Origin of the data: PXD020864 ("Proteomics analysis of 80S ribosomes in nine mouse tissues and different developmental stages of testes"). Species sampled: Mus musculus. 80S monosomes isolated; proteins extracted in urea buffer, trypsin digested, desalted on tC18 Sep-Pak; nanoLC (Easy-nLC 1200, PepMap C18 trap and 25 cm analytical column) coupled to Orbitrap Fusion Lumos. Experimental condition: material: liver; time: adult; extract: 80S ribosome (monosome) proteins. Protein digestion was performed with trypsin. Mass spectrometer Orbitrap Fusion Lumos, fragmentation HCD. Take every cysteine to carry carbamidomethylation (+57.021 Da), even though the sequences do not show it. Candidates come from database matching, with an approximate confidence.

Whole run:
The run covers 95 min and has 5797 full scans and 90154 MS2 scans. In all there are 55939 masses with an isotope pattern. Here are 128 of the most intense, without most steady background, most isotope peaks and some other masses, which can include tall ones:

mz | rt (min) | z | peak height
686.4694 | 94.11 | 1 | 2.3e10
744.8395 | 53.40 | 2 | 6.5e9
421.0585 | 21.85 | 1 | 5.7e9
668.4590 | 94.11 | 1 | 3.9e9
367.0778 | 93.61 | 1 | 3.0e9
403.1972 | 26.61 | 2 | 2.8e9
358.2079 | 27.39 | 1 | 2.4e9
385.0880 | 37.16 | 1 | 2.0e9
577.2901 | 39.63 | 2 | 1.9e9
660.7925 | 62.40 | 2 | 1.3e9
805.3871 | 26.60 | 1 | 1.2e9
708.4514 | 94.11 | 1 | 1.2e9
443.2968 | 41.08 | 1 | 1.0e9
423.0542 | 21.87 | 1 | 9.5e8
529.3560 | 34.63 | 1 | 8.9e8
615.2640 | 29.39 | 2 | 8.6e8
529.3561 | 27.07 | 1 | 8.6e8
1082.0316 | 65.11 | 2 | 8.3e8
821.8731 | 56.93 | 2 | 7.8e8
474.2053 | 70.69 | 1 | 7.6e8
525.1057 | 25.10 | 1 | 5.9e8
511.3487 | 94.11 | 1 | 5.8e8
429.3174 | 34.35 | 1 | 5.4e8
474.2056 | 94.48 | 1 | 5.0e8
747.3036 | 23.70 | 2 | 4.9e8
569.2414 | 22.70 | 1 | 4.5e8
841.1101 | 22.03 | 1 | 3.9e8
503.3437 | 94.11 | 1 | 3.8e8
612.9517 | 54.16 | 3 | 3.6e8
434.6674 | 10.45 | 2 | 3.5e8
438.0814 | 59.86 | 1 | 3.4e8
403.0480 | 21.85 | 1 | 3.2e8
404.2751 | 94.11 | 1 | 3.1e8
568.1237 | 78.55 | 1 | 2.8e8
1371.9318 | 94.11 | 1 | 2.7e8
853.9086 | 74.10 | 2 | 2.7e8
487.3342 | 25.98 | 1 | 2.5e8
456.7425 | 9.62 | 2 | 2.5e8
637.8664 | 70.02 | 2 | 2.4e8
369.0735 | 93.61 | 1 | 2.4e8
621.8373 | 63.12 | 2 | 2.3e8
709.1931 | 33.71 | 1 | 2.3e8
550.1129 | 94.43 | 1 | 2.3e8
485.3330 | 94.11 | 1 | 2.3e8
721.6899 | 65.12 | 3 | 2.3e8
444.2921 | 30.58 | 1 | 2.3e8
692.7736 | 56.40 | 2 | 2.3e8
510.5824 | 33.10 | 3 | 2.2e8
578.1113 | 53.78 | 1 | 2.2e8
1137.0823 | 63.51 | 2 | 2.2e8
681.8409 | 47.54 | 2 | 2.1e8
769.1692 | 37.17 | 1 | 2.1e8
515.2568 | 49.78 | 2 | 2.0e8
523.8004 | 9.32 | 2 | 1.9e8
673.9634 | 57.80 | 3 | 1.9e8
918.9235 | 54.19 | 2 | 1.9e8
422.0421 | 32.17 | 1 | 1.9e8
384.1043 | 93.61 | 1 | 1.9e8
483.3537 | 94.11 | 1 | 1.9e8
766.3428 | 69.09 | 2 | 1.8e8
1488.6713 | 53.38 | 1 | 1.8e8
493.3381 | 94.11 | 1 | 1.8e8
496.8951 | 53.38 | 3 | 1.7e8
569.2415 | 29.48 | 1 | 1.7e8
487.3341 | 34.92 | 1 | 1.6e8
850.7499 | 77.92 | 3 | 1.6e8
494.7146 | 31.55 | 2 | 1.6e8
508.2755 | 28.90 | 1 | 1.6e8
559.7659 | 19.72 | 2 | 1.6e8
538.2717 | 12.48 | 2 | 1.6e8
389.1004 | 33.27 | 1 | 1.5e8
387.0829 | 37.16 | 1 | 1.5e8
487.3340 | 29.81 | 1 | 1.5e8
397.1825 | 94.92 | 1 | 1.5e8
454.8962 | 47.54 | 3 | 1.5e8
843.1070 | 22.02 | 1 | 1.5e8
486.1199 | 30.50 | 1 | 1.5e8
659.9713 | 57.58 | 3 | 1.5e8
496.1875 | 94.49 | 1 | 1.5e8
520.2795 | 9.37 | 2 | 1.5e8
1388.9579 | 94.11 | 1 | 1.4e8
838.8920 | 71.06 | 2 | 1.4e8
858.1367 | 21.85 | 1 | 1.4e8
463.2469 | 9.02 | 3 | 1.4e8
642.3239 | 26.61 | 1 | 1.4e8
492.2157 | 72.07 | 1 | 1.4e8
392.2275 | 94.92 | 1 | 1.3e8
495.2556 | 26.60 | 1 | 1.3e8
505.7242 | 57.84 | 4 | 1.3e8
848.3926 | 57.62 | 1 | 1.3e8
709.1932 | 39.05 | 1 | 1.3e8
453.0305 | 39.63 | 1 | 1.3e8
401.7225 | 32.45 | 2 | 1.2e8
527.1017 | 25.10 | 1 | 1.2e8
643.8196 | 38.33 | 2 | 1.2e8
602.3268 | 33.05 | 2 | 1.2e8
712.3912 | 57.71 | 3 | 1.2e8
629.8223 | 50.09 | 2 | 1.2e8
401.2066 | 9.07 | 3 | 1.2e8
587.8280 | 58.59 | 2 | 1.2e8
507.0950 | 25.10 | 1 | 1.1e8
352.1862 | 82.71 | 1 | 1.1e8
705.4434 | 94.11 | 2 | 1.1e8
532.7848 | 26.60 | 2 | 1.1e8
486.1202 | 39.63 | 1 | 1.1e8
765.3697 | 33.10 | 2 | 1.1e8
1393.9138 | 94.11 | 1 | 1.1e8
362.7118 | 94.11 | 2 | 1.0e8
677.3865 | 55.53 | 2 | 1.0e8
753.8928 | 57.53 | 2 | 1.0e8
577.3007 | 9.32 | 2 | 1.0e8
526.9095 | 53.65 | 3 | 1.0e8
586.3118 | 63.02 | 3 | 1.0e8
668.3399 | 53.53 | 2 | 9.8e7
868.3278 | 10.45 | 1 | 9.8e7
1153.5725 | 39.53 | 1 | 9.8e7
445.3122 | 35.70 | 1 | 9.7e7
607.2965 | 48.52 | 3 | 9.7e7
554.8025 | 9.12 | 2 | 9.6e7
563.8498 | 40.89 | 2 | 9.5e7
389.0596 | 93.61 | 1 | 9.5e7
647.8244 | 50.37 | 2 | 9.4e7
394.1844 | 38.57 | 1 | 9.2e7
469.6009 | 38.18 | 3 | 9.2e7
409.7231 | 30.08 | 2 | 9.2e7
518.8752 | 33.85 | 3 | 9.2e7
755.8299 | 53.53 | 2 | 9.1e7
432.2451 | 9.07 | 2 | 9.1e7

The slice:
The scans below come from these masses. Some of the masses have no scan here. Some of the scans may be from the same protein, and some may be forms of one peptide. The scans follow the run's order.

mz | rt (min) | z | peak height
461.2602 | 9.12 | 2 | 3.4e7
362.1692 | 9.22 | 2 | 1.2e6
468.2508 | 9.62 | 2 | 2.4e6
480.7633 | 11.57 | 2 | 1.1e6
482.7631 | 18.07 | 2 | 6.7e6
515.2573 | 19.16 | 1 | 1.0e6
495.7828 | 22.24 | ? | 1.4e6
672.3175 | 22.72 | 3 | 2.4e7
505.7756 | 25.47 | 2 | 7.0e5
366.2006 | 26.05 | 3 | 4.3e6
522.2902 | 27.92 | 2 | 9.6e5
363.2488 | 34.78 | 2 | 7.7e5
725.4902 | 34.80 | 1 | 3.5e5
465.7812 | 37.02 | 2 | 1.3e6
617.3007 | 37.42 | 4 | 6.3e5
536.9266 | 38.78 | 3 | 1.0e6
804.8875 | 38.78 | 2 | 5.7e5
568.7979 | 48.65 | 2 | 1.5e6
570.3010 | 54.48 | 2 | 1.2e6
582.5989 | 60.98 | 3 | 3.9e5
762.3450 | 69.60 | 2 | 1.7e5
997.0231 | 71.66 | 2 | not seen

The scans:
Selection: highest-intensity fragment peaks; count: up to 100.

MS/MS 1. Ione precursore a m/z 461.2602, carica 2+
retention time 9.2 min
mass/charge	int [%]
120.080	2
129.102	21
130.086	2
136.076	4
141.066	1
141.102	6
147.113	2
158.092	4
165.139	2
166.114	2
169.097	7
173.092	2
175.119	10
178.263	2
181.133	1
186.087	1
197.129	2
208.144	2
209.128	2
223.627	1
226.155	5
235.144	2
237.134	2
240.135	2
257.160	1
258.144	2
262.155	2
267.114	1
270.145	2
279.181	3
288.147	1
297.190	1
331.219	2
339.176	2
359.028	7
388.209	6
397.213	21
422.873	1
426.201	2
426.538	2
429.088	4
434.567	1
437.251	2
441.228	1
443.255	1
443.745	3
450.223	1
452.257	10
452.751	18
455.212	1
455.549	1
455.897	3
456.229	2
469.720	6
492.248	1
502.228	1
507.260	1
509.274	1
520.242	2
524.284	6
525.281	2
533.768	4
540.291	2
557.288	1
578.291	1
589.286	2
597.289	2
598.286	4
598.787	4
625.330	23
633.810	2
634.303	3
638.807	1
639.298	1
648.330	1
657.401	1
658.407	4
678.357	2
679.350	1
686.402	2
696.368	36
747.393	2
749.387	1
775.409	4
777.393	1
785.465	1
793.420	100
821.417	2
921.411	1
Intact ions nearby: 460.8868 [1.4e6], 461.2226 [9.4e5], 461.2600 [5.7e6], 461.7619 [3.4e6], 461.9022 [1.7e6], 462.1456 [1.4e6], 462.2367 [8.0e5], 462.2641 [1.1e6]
Call: KPATSYVR - almost certain, 99%
Source protein: Large ribosomal subunit protein eL28 (Rpl28, P41105)
Interpreted peaks: 175.119 y1 | 437.251 y3 | 524.284 y4 | 625.330 y5 | 696.368 y6 | 793.420 y7 | 397.213 y7++ | 226.155 b2 | 297.190 b3 | 648.330 b6 | 158.092 y1-NH3 | 257.160 y2-NH3 | 507.260 y4-NH3 | 678.357 y6-H2O | 775.409 y7-H2O | 388.209 y7-H2O++ | 208.144 b2-H2O | 209.128 b2-NH3 | 279.181 b3-H2O | 452.257 p-H2O++ | 452.751 p-NH3++ | 141.102 internal-PA-CO | 169.097 internal-PA | 173.092 internal-AT | 270.145 internal-PAT | 520.242 internal-PATSY | 136.076 imm(Y)

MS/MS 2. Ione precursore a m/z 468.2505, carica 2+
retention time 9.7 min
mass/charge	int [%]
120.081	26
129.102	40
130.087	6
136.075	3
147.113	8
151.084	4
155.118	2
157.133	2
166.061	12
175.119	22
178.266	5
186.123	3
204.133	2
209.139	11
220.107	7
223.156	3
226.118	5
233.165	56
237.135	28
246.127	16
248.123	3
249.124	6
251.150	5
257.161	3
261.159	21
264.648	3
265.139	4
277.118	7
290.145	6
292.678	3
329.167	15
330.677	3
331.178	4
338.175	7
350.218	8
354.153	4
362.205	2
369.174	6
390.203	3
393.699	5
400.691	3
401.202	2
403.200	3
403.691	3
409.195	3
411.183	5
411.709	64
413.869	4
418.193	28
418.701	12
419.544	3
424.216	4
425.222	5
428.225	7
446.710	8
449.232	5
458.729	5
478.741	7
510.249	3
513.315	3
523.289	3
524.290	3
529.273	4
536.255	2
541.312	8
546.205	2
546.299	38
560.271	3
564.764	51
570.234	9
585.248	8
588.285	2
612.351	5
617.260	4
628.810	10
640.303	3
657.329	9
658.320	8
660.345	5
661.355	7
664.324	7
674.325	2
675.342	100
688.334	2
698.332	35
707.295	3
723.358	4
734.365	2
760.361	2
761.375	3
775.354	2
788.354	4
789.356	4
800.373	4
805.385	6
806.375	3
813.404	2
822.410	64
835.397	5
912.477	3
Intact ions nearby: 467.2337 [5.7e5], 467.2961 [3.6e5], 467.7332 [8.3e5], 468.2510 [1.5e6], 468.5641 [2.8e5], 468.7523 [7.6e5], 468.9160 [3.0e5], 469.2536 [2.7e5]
Call: IFEQKDR - highly likely, 85%
Source protein: Eukaryotic translation initiation factor 3 subunit B (Eif3b, Q8JZQ9) (or a close relative)
Interpreted peaks: 175.119 y1 | 290.145 y2 | 546.299 y4 | 675.342 y5 | 338.175 y5++ | 822.410 y6 | 411.709 y6++ | 261.159 b2 | 390.203 b3 | 761.375 b6 | 529.273 y4-NH3 | 264.648 y4-H2O++ | 265.139 y4-NH3++ | 657.329 y5-H2O | 658.320 y5-NH3 | 329.167 y5-H2O++ | 805.385 y6-NH3 | 403.200 y6-NH3++ | 233.165 a2 | 362.205 a3 | 249.124 internal-FE-CO | 257.161 internal-QK | 277.118 internal-FE | 120.081 imm(F)
Probable co-eluting peptide: CIHVYNK, 2+, precursor 467.23. Ions: 147.113 y1 | 411.183 b3 | 424.216 y3 | 510.249 b4 | 523.289 y4 | 660.345 y5

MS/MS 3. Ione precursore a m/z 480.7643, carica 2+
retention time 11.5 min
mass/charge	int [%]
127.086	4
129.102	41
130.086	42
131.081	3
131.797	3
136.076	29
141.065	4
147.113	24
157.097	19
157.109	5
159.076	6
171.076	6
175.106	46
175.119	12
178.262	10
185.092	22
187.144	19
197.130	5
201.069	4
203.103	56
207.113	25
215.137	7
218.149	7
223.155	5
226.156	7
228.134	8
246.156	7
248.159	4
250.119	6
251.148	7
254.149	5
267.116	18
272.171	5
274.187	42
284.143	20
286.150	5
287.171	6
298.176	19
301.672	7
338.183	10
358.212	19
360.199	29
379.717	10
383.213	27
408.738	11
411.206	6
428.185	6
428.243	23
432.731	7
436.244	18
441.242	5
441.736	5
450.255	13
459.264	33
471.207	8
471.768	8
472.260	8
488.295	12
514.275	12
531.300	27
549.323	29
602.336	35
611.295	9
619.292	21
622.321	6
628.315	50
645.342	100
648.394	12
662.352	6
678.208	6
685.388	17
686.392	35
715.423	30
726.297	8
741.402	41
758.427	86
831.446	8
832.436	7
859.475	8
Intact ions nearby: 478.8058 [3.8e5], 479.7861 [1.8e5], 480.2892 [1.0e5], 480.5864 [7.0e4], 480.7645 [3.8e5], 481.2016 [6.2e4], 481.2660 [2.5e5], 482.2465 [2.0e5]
Call: TTINK[+43.0058]NAR - highly likely, 90%
Source protein: Large ribosomal subunit protein eL28 (Rpl28, P41105)
Interpreted peaks: 175.119 y1 | 246.156 y2 | 360.199 y3 | 531.300 y4 | 645.342 y5 | 758.427 y6 | 379.717 y6++ | 859.475 y7 | 203.103 b2 | 157.109 y1-H2O | 514.275 y4-NH3 | 628.315 y5-NH3 | 741.402 y6-NH3 | 185.092 b2-H2O | 298.176 b3-H2O | 175.106 a2

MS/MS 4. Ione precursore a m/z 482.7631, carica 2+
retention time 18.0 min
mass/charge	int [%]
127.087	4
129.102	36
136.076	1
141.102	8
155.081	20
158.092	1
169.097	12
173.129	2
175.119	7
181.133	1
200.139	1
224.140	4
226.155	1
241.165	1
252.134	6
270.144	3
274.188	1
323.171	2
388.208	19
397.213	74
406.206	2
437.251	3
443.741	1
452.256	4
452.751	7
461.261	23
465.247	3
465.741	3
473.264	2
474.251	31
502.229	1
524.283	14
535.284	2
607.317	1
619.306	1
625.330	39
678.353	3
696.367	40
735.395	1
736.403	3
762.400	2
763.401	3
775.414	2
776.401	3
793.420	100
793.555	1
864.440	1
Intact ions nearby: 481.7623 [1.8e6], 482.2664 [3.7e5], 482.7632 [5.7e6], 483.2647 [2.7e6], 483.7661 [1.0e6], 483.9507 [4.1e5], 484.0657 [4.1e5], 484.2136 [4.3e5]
Compared with scan 1, this peptide measures about 43.01 Da heavier. The peaks in common include scan 1's y1, y3, y4, y5, y6, y7 and y7++.
Call: [+43.0058]-KPATSYVR - more likely than not, 75% or K[+43.0058]PATSYVR - less likely, 10%
Too few site-determining ions to place the modification firmly.
Source protein: Large ribosomal subunit protein eL28 (Rpl28, P41105)
Interpreted peaks for the first candidate: 175.119 y1 | 274.188 y2 | 437.251 y3 | 524.283 y4 | 625.330 y5 | 696.367 y6 | 793.420 y7 | 397.213 y7++ | 158.092 y1-NH3 | 607.317 y5-H2O | 678.353 y6-H2O | 775.414 y7-H2O | 776.401 y7-NH3 | 388.208 y7-H2O++ | 252.134 b2-NH3 | 323.171 b3-NH3 | 241.165 a2 | 474.251 p-NH3++ | 141.102 internal-PA-CO | 169.097 internal-PA | 270.144 internal-PAT | 619.306 internal-PATSYV | 136.076 imm(Y)

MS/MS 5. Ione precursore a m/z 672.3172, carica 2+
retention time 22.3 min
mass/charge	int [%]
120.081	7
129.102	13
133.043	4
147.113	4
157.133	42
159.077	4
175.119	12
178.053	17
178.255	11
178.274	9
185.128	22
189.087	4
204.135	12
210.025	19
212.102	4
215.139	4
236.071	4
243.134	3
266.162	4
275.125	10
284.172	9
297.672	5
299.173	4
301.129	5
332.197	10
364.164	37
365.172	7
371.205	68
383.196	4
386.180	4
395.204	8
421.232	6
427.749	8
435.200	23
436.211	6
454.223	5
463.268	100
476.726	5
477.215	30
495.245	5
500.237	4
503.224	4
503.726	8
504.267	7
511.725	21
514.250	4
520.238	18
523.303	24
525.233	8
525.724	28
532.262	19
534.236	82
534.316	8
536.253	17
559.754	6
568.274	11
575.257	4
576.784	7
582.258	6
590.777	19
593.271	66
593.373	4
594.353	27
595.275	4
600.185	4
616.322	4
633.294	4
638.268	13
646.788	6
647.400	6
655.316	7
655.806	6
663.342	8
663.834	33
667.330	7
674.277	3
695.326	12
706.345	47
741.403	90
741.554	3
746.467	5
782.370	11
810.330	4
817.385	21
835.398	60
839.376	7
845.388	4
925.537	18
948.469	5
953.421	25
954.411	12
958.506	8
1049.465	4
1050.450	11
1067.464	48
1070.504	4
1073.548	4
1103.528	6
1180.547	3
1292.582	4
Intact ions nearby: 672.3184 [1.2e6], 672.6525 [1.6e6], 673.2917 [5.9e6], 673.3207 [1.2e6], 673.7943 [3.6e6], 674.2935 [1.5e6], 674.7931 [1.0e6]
Call: no confident match
Seems to contain ions of: TGVHHYSGNNIELGTACGK, 3+, precursor 672.32. Ions: 147.113 y1 | 159.077 b2 | 204.135 y2 | 364.164 y3 | 395.204 b4 | 435.200 y4 | 532.262 b5 | 536.253 y5 | 593.271 y6 | 695.326 b6 | 835.398 y8 | 839.376 b8 | 953.421 b9 | 1067.464 b10 | 1180.547 b11

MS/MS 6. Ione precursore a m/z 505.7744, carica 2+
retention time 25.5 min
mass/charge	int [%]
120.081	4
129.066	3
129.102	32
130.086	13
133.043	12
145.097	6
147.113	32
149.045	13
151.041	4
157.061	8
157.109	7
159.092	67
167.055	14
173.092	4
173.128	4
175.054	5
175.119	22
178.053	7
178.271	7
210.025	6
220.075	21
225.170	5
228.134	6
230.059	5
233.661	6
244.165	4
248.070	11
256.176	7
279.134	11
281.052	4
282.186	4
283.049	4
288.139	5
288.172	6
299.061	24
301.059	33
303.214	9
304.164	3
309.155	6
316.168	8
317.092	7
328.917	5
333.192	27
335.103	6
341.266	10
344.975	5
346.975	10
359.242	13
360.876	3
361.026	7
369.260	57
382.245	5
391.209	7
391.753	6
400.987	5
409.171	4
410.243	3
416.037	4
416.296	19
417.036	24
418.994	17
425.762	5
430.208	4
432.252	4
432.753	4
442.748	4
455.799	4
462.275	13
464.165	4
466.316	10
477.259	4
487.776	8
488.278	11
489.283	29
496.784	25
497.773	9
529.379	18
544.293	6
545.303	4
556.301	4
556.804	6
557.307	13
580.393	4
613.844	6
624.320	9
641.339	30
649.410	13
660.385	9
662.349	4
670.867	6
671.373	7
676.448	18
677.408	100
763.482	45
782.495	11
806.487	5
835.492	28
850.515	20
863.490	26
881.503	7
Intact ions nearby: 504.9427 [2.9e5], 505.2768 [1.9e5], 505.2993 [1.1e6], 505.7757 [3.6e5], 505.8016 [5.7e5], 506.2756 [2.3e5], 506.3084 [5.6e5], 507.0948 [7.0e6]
Call: CSSFLIKR - almost certain, 99%
Source protein: Large ribosomal subunit protein eL28 (Rpl28, P41105)
Interpreted peaks: 175.119 y1 | 303.214 y2 | 416.296 y3 | 529.379 y4 | 676.448 y5 | 763.482 y6 | 382.245 y6++ | 850.515 y7 | 425.762 y7++ | 248.070 b2 | 335.103 b3 | 157.109 y1-H2O | 230.059 b2-H2O | 317.092 b3-H2O | 464.165 b4-H2O | 133.043 a1 | 220.075 a2 | 120.081 imm(F)

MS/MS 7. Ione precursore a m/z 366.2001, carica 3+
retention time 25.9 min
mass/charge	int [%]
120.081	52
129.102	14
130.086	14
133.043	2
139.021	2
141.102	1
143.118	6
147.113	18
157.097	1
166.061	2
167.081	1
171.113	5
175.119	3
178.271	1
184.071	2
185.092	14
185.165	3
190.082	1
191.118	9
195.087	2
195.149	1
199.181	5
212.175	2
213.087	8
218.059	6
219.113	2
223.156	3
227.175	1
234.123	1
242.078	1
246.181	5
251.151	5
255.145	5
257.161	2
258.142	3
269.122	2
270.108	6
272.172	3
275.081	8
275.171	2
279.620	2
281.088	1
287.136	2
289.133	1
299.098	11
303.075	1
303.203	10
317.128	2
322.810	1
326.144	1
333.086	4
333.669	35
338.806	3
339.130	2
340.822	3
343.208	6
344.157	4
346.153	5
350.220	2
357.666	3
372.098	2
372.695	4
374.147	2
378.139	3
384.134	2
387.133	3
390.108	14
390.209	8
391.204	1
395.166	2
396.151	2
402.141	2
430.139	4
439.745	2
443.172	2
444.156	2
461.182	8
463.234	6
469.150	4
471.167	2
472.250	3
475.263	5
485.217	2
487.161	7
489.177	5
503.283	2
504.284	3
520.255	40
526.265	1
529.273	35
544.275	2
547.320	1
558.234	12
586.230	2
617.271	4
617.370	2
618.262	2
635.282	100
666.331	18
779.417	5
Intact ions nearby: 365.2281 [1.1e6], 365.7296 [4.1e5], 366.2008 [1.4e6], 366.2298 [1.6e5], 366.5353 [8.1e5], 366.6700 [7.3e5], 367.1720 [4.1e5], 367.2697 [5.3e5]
Call: FAVLHGEAPR - almost certain, 99%
Source protein: Eukaryotic translation initiation factor 3 subunit B (Eif3b, Q8JZQ9)
Interpreted peaks: 175.119 y1 | 272.172 y2 | 343.208 y3 | 472.250 y4 | 529.273 y5 | 666.331 y6 | 333.669 y6++ | 779.417 y7 | 390.209 y7++ | 439.745 y8++ | 475.263 y9++ | 219.113 b2 | 255.145 y2-NH3 | 191.118 a2 | 350.220 internal-VLH | 395.166 internal-HGEA | 120.081 imm(F)

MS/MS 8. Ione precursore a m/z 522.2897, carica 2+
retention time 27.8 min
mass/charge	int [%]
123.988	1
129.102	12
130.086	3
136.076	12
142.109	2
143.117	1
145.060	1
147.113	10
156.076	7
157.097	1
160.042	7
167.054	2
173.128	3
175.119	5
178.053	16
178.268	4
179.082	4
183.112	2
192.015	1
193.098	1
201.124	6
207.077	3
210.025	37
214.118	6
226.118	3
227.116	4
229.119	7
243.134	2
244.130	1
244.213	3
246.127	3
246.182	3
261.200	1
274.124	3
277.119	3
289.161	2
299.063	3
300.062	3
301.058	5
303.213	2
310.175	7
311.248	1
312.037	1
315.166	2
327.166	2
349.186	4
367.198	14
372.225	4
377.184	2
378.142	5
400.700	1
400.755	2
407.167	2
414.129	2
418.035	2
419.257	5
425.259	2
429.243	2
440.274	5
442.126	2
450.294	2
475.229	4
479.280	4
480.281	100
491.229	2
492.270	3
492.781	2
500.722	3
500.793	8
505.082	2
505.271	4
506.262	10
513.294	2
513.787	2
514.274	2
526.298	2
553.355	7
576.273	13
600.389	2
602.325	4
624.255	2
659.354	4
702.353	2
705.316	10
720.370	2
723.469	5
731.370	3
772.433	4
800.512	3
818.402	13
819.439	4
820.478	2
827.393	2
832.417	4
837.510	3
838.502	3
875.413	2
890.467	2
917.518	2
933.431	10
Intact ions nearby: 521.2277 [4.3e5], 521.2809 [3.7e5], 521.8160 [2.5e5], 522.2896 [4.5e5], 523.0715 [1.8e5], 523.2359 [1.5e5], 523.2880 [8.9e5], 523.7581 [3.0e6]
Call: [+43.0058]-YNGLIHRK - about even, 40%
Source protein: Large ribosomal subunit protein eL28 (Rpl28, P41105), if the peptide is right
Interpreted peaks: 147.113 y1 | 303.213 y2 | 440.274 y3 | 553.355 y4 | 723.469 y6 | 837.510 y7 | 419.257 y7++ | 207.077 b1 | 378.142 b3 | 491.229 b4 | 129.102 y1-H2O | 130.086 y1-NH3 | 820.478 y7-NH3 | 179.082 a1 | 513.294 p-H2O++ | 513.787 p-NH3++ | 136.076 imm(Y)

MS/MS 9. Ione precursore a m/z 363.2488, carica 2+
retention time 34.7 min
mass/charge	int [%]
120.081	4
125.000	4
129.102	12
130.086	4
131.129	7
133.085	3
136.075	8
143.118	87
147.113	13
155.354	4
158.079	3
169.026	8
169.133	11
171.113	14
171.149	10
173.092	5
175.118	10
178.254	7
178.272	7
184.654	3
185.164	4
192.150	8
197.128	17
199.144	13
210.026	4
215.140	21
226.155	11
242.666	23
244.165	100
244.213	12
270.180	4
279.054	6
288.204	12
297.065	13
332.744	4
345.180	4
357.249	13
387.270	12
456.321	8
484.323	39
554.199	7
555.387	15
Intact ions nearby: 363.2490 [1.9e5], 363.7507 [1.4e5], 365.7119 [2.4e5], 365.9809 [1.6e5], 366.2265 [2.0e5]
Call: GIVVIPK - almost certain, 99%
Source protein: Aldo-keto reductase family 1 member D1 (Akr1d1, Q8VCX1)
Interpreted peaks: 147.113 y1 | 244.165 y2 | 357.249 y3 | 456.321 y4 | 555.387 y5 | 171.113 b2 | 270.180 b3 | 129.102 y1-H2O | 130.086 y1-NH3 | 226.155 y2-H2O | 143.118 a2 | 171.149 internal-VV-CO | 199.144 internal-VV

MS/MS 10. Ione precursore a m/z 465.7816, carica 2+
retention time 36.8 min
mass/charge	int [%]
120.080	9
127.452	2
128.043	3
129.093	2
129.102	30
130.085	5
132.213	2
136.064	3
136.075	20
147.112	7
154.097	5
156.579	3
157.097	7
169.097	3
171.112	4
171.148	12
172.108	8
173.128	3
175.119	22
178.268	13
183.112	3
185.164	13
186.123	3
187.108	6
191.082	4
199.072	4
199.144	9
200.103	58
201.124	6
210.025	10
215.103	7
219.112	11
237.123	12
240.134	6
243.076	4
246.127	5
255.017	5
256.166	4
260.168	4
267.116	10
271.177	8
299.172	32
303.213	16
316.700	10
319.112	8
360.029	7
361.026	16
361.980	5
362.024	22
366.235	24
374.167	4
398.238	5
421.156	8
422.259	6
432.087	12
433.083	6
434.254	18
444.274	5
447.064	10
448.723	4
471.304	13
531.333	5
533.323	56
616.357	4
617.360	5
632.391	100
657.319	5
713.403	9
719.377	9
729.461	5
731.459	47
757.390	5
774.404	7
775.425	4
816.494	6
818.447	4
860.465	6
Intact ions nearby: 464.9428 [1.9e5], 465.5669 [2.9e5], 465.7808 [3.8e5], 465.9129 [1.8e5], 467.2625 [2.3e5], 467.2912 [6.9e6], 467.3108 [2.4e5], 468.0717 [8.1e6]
Call: [+43.0058]-GVVVVMKR - highly likely, 85%
Source protein: Large ribosomal subunit protein eL28 (Rpl28, P41105)
Interpreted peaks: 175.119 y1 | 303.213 y2 | 434.254 y3 | 533.323 y4 | 632.391 y5 | 316.700 y5++ | 731.459 y6 | 366.235 y6++ | 200.103 b2 | 299.172 b3 | 398.238 b4 | 172.108 a2 | 271.177 a3 | 171.148 internal-VV-CO | 199.144 internal-VV

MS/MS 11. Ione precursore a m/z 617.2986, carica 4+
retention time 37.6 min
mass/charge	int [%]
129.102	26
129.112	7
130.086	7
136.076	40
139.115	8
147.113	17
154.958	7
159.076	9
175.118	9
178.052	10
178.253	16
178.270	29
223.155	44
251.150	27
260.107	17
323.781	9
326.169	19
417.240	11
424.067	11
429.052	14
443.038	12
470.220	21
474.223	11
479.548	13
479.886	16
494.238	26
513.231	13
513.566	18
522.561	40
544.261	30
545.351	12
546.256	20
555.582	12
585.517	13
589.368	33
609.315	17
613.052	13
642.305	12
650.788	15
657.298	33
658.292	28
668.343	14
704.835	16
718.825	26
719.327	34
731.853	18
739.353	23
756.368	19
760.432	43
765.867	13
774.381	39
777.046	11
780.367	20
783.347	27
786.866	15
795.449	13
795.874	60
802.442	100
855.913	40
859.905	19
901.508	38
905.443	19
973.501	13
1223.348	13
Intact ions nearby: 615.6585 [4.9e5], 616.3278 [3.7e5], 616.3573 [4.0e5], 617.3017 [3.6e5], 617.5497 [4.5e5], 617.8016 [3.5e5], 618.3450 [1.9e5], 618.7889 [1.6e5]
Call: HIDGAYVYHNEHEVGEAIREK - almost certain, 99%
Source protein: Aldo-keto reductase family 1 member D1 (Akr1d1, Q8VCX1)
Interpreted peaks: 147.113 y1 | 545.351 y4 | 802.442 y7 | 901.508 y8 | 774.381 y13++ | 855.913 y14++ | 905.443 y15++ | 739.353 y19+++ | 777.046 y20+++ | 251.150 b2 | 494.238 b5 | 657.298 b6 | 756.368 b7 | 718.825 b12++ | 479.548 b12+++ | 783.347 b13++ | 522.561 b13+++ | 555.582 b14+++ | 129.102 y1-H2O | 130.086 y1-NH3 | 765.867 y13-NH3++ | 223.155 a2 | 613.052 p-NH3++++ | 129.112 imm(R) | 136.076 imm(Y) | 479.886 b12+++ isotope | 719.327 b12++ isotope

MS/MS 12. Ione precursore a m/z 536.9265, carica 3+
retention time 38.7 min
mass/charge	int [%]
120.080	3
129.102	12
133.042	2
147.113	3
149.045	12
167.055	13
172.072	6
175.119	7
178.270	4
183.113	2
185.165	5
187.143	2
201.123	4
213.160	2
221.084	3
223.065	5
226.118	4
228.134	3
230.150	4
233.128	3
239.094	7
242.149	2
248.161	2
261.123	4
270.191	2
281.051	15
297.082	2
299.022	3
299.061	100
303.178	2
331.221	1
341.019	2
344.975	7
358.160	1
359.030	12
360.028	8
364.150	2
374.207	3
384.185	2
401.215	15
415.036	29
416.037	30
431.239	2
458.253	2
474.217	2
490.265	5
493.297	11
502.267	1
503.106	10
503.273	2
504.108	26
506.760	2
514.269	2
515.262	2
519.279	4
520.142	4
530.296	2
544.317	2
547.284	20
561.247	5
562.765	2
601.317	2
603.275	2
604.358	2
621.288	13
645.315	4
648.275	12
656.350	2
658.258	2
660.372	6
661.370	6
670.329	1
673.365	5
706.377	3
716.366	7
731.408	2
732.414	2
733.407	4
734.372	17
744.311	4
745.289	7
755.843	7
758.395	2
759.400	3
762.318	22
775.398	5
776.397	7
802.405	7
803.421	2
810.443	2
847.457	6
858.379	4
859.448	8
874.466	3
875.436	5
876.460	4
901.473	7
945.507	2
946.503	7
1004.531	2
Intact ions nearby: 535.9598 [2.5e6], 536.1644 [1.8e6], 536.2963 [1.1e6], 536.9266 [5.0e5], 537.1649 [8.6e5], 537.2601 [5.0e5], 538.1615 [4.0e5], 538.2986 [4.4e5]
Call: KESEFLLNSCPER - almost certain, 99%
Source protein: IgG receptor FcRn large subunit p51 (Fcgrt, Q61559)
Interpreted peaks: 175.119 y1 | 401.215 y3 | 561.247 y4 | 648.275 y5 | 762.318 y6 | 474.217 b4 | 621.288 b5 | 734.372 b6 | 847.457 b7 | 384.185 y3-NH3 | 744.311 y6-H2O | 745.289 y6-NH3 | 858.379 y7-NH3 | 603.275 b5-H2O | 716.366 b6-H2O | 230.150 a2 | 706.377 a6 | 120.080 imm(F) | 133.042 imm(C(cam))
Probable co-eluting peptide: TKPYIQVDIGGGQTK, 3+, precursor 535.63. Ions: 147.113 y1 | 248.161 y2 | 490.265 b4 | 547.284 y6 | 660.372 y7 | 731.408 b6 | 775.398 y8 | 874.466 y9 | 945.507 b8

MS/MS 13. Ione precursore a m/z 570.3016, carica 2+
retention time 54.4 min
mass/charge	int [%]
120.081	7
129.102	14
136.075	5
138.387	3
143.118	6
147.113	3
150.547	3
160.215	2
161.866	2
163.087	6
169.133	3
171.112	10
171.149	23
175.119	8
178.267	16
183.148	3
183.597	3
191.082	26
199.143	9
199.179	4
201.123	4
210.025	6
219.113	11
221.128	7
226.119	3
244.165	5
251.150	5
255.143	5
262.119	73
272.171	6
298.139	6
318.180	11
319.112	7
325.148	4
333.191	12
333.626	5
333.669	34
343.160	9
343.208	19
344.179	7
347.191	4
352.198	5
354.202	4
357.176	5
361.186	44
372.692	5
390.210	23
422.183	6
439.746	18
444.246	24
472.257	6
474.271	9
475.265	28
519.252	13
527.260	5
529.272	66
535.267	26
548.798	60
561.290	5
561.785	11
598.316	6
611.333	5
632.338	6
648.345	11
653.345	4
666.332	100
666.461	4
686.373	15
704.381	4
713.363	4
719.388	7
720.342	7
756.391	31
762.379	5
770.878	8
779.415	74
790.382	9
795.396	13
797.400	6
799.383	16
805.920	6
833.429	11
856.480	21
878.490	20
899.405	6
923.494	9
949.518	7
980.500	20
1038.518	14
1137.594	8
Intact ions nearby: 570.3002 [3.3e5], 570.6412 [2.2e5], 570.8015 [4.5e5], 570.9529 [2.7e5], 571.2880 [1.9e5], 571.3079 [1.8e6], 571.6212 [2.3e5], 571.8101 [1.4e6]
Compared with scan 7, this peptide measures about 43.01 Da heavier. Recurring here: scan 7's y4, y5, y6, y6++, y7, y7++, y8++ and y9++. Shifted by that mass: that scan's b2 to 262.119.
Call: [+43.0058]-FAVLHGEAPR - highly likely, 90%
Source protein: Eukaryotic translation initiation factor 3 subunit B (Eif3b, Q8JZQ9)
Interpreted peaks: 175.119 y1 | 272.171 y2 | 343.208 y3 | 472.257 y4 | 529.272 y5 | 666.332 y6 | 333.669 y6++ | 779.415 y7 | 390.210 y7++ | 878.490 y8 | 439.746 y8++ | 949.518 y9 | 475.265 y9++ | 191.082 b1 | 262.119 b2 | 361.186 b3 | 474.271 b4 | 611.333 b5 | 797.400 b7 | 255.143 y2-NH3 | 163.087 a1 | 333.191 a3 | 561.290 p-H2O++ | 561.785 p-NH3++ | 143.118 internal-AV-CO | 171.112 internal-AV | 251.150 internal-LH | 298.139 internal-EAP | 120.081 imm(F)

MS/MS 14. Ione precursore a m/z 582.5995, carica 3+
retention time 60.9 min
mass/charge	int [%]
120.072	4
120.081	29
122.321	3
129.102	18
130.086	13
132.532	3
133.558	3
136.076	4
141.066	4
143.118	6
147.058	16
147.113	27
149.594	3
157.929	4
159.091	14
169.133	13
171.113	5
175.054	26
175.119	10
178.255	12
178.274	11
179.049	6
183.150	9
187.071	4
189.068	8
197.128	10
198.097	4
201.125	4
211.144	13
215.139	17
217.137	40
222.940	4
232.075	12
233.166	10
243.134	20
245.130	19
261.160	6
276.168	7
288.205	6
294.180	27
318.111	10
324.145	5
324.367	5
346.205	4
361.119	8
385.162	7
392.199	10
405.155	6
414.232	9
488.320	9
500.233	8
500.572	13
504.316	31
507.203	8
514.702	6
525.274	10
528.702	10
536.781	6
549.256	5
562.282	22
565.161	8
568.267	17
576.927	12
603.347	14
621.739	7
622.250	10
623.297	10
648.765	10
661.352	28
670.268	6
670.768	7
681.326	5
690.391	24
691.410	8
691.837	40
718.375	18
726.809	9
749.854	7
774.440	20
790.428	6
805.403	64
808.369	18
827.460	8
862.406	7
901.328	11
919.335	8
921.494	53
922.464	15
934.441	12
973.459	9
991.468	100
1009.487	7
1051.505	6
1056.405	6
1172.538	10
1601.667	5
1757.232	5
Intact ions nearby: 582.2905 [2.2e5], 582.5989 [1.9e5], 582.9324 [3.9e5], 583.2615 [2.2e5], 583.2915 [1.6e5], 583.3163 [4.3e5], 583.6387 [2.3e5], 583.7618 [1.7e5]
Call: [+43.0058]-GFHCESSAHWPIFK - more likely than not, 70%
Source protein: Eukaryotic translation initiation factor 3 subunit B (Eif3b, Q8JZQ9), if the peptide is right
Interpreted peaks: 147.113 y1 | 294.180 y2 | 504.316 y4 | 690.391 y5 | 827.460 y6 | 414.232 y6++ | 536.781 y9++ | 681.326 y11++ | 749.854 y12++ | 500.233 y12+++ | 549.256 y13+++ | 385.162 b3 | 919.335 b8 | 1056.405 b9 | 528.702 b9++ | 621.739 b10++ | 670.268 b11++ | 726.809 b12++ | 129.102 y1-H2O | 130.086 y1-NH3 | 901.328 b8-H2O | 576.927 p-NH3+++ | 120.081 imm(F) | 159.091 imm(W) | 500.572 y12+++ isotope | 670.768 b11++ isotope

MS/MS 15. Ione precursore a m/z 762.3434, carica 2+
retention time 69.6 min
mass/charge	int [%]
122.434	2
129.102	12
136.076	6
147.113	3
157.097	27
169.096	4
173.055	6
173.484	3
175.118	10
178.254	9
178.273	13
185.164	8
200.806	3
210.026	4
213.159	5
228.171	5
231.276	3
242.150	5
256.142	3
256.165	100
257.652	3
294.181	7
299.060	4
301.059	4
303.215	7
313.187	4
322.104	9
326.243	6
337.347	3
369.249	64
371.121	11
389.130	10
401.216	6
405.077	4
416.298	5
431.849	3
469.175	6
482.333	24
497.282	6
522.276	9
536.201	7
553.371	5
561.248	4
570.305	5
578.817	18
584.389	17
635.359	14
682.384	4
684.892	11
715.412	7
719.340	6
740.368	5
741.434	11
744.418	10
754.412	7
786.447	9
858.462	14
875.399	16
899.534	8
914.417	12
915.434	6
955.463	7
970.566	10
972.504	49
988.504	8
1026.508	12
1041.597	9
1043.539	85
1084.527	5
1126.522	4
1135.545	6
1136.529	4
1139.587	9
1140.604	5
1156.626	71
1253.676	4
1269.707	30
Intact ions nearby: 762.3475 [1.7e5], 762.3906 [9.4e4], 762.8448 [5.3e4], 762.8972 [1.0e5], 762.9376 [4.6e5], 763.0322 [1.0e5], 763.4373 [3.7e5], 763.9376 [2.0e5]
Call: [+43.0058]-ESEFLLNSCPER - about even, 40%
Source protein: IgG receptor FcRn large subunit p51 (Fcgrt, Q61559), if the peptide is right
Interpreted peaks: 175.118 y1 | 401.216 y3 | 561.248 y4 | 875.399 y7 | 988.504 y8 | 1135.545 y9 | 173.055 b1 | 389.130 b3 | 536.201 b4 | 371.121 b3-H2O

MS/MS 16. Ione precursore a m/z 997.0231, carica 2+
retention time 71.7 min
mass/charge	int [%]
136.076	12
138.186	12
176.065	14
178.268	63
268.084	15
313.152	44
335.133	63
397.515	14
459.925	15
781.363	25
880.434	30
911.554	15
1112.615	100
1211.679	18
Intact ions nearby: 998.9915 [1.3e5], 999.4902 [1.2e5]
Call: LWNTEHVPSMVLPALER with an M+1 precursor - about even, 60%
Source protein: Aldo-keto reductase family 1 member D1 (Akr1d1, Q8VCX1), if the peptide is right
Interpreted peaks: 1112.615 y10 | 1211.679 y11 | 781.363 b6 | 880.434 b7

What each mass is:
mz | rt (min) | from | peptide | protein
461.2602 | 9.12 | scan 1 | KPATSYVR | Rpl28
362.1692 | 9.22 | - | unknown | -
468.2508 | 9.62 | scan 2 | IFEQKDR | Eif3b (or a close relative)
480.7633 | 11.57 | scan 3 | TTINK[+43.0058]NAR | Rpl28
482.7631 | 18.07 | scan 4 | [+43.0058]-KPATSYVR (site uncertain) | Rpl28
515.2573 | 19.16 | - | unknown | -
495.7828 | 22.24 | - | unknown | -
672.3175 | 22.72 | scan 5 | unknown | -
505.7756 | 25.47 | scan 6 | CSSFLIKR | Rpl28
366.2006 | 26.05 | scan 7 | FAVLHGEAPR | Eif3b
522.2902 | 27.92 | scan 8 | [+43.0058]-YNGLIHRK (only a guess) | Rpl28, if the peptide is right
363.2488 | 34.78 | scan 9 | GIVVIPK | Akr1d1
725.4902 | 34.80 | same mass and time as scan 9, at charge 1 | GIVVIPK | Akr1d1
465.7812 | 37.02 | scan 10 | [+43.0058]-GVVVVMKR | Rpl28
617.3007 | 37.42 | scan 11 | HIDGAYVYHNEHEVGEAIREK | Akr1d1
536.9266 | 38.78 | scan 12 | KESEFLLNSCPER | Fcgrt
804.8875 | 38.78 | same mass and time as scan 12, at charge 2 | KESEFLLNSCPER | Fcgrt
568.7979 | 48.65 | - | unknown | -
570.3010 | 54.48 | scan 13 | [+43.0058]-FAVLHGEAPR | Eif3b
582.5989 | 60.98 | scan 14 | [+43.0058]-GFHCESSAHWPIFK (uncertain) | Eif3b, if the peptide is right
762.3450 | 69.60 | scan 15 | [+43.0058]-ESEFLLNSCPER (only a guess) | Fcgrt, if the peptide is right
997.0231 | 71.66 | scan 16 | LWNTEHVPSMVLPALER with an M+1 precursor (uncertain) | Akr1d1, if the peptide is right

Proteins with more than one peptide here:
- Scans 1, 3, 4, 6 and 10: 4 peptides of Large ribosomal subunit protein eL28 (Rpl28, P41105). These scans cover residues 13-20, 59-66 and 72-87 of its 137 residues. Scan 8 may belong here too.
- Scans 2, 7 and 13: 2 peptides of Eukaryotic translation initiation factor 3 subunit B (Eif3b, Q8JZQ9). These scans cover residues 566-575 and 719-725 of its 803 residues. 1 of the peptides could also come from a close relative. Scan 14 may belong here too.
- Scans 9 and 11: 2 peptides of Aldo-keto reductase family 1 member D1 (Akr1d1, Q8VCX1). These scans cover residues 50-70 and 266-272 of its 325 residues. Scan 16 may belong here too.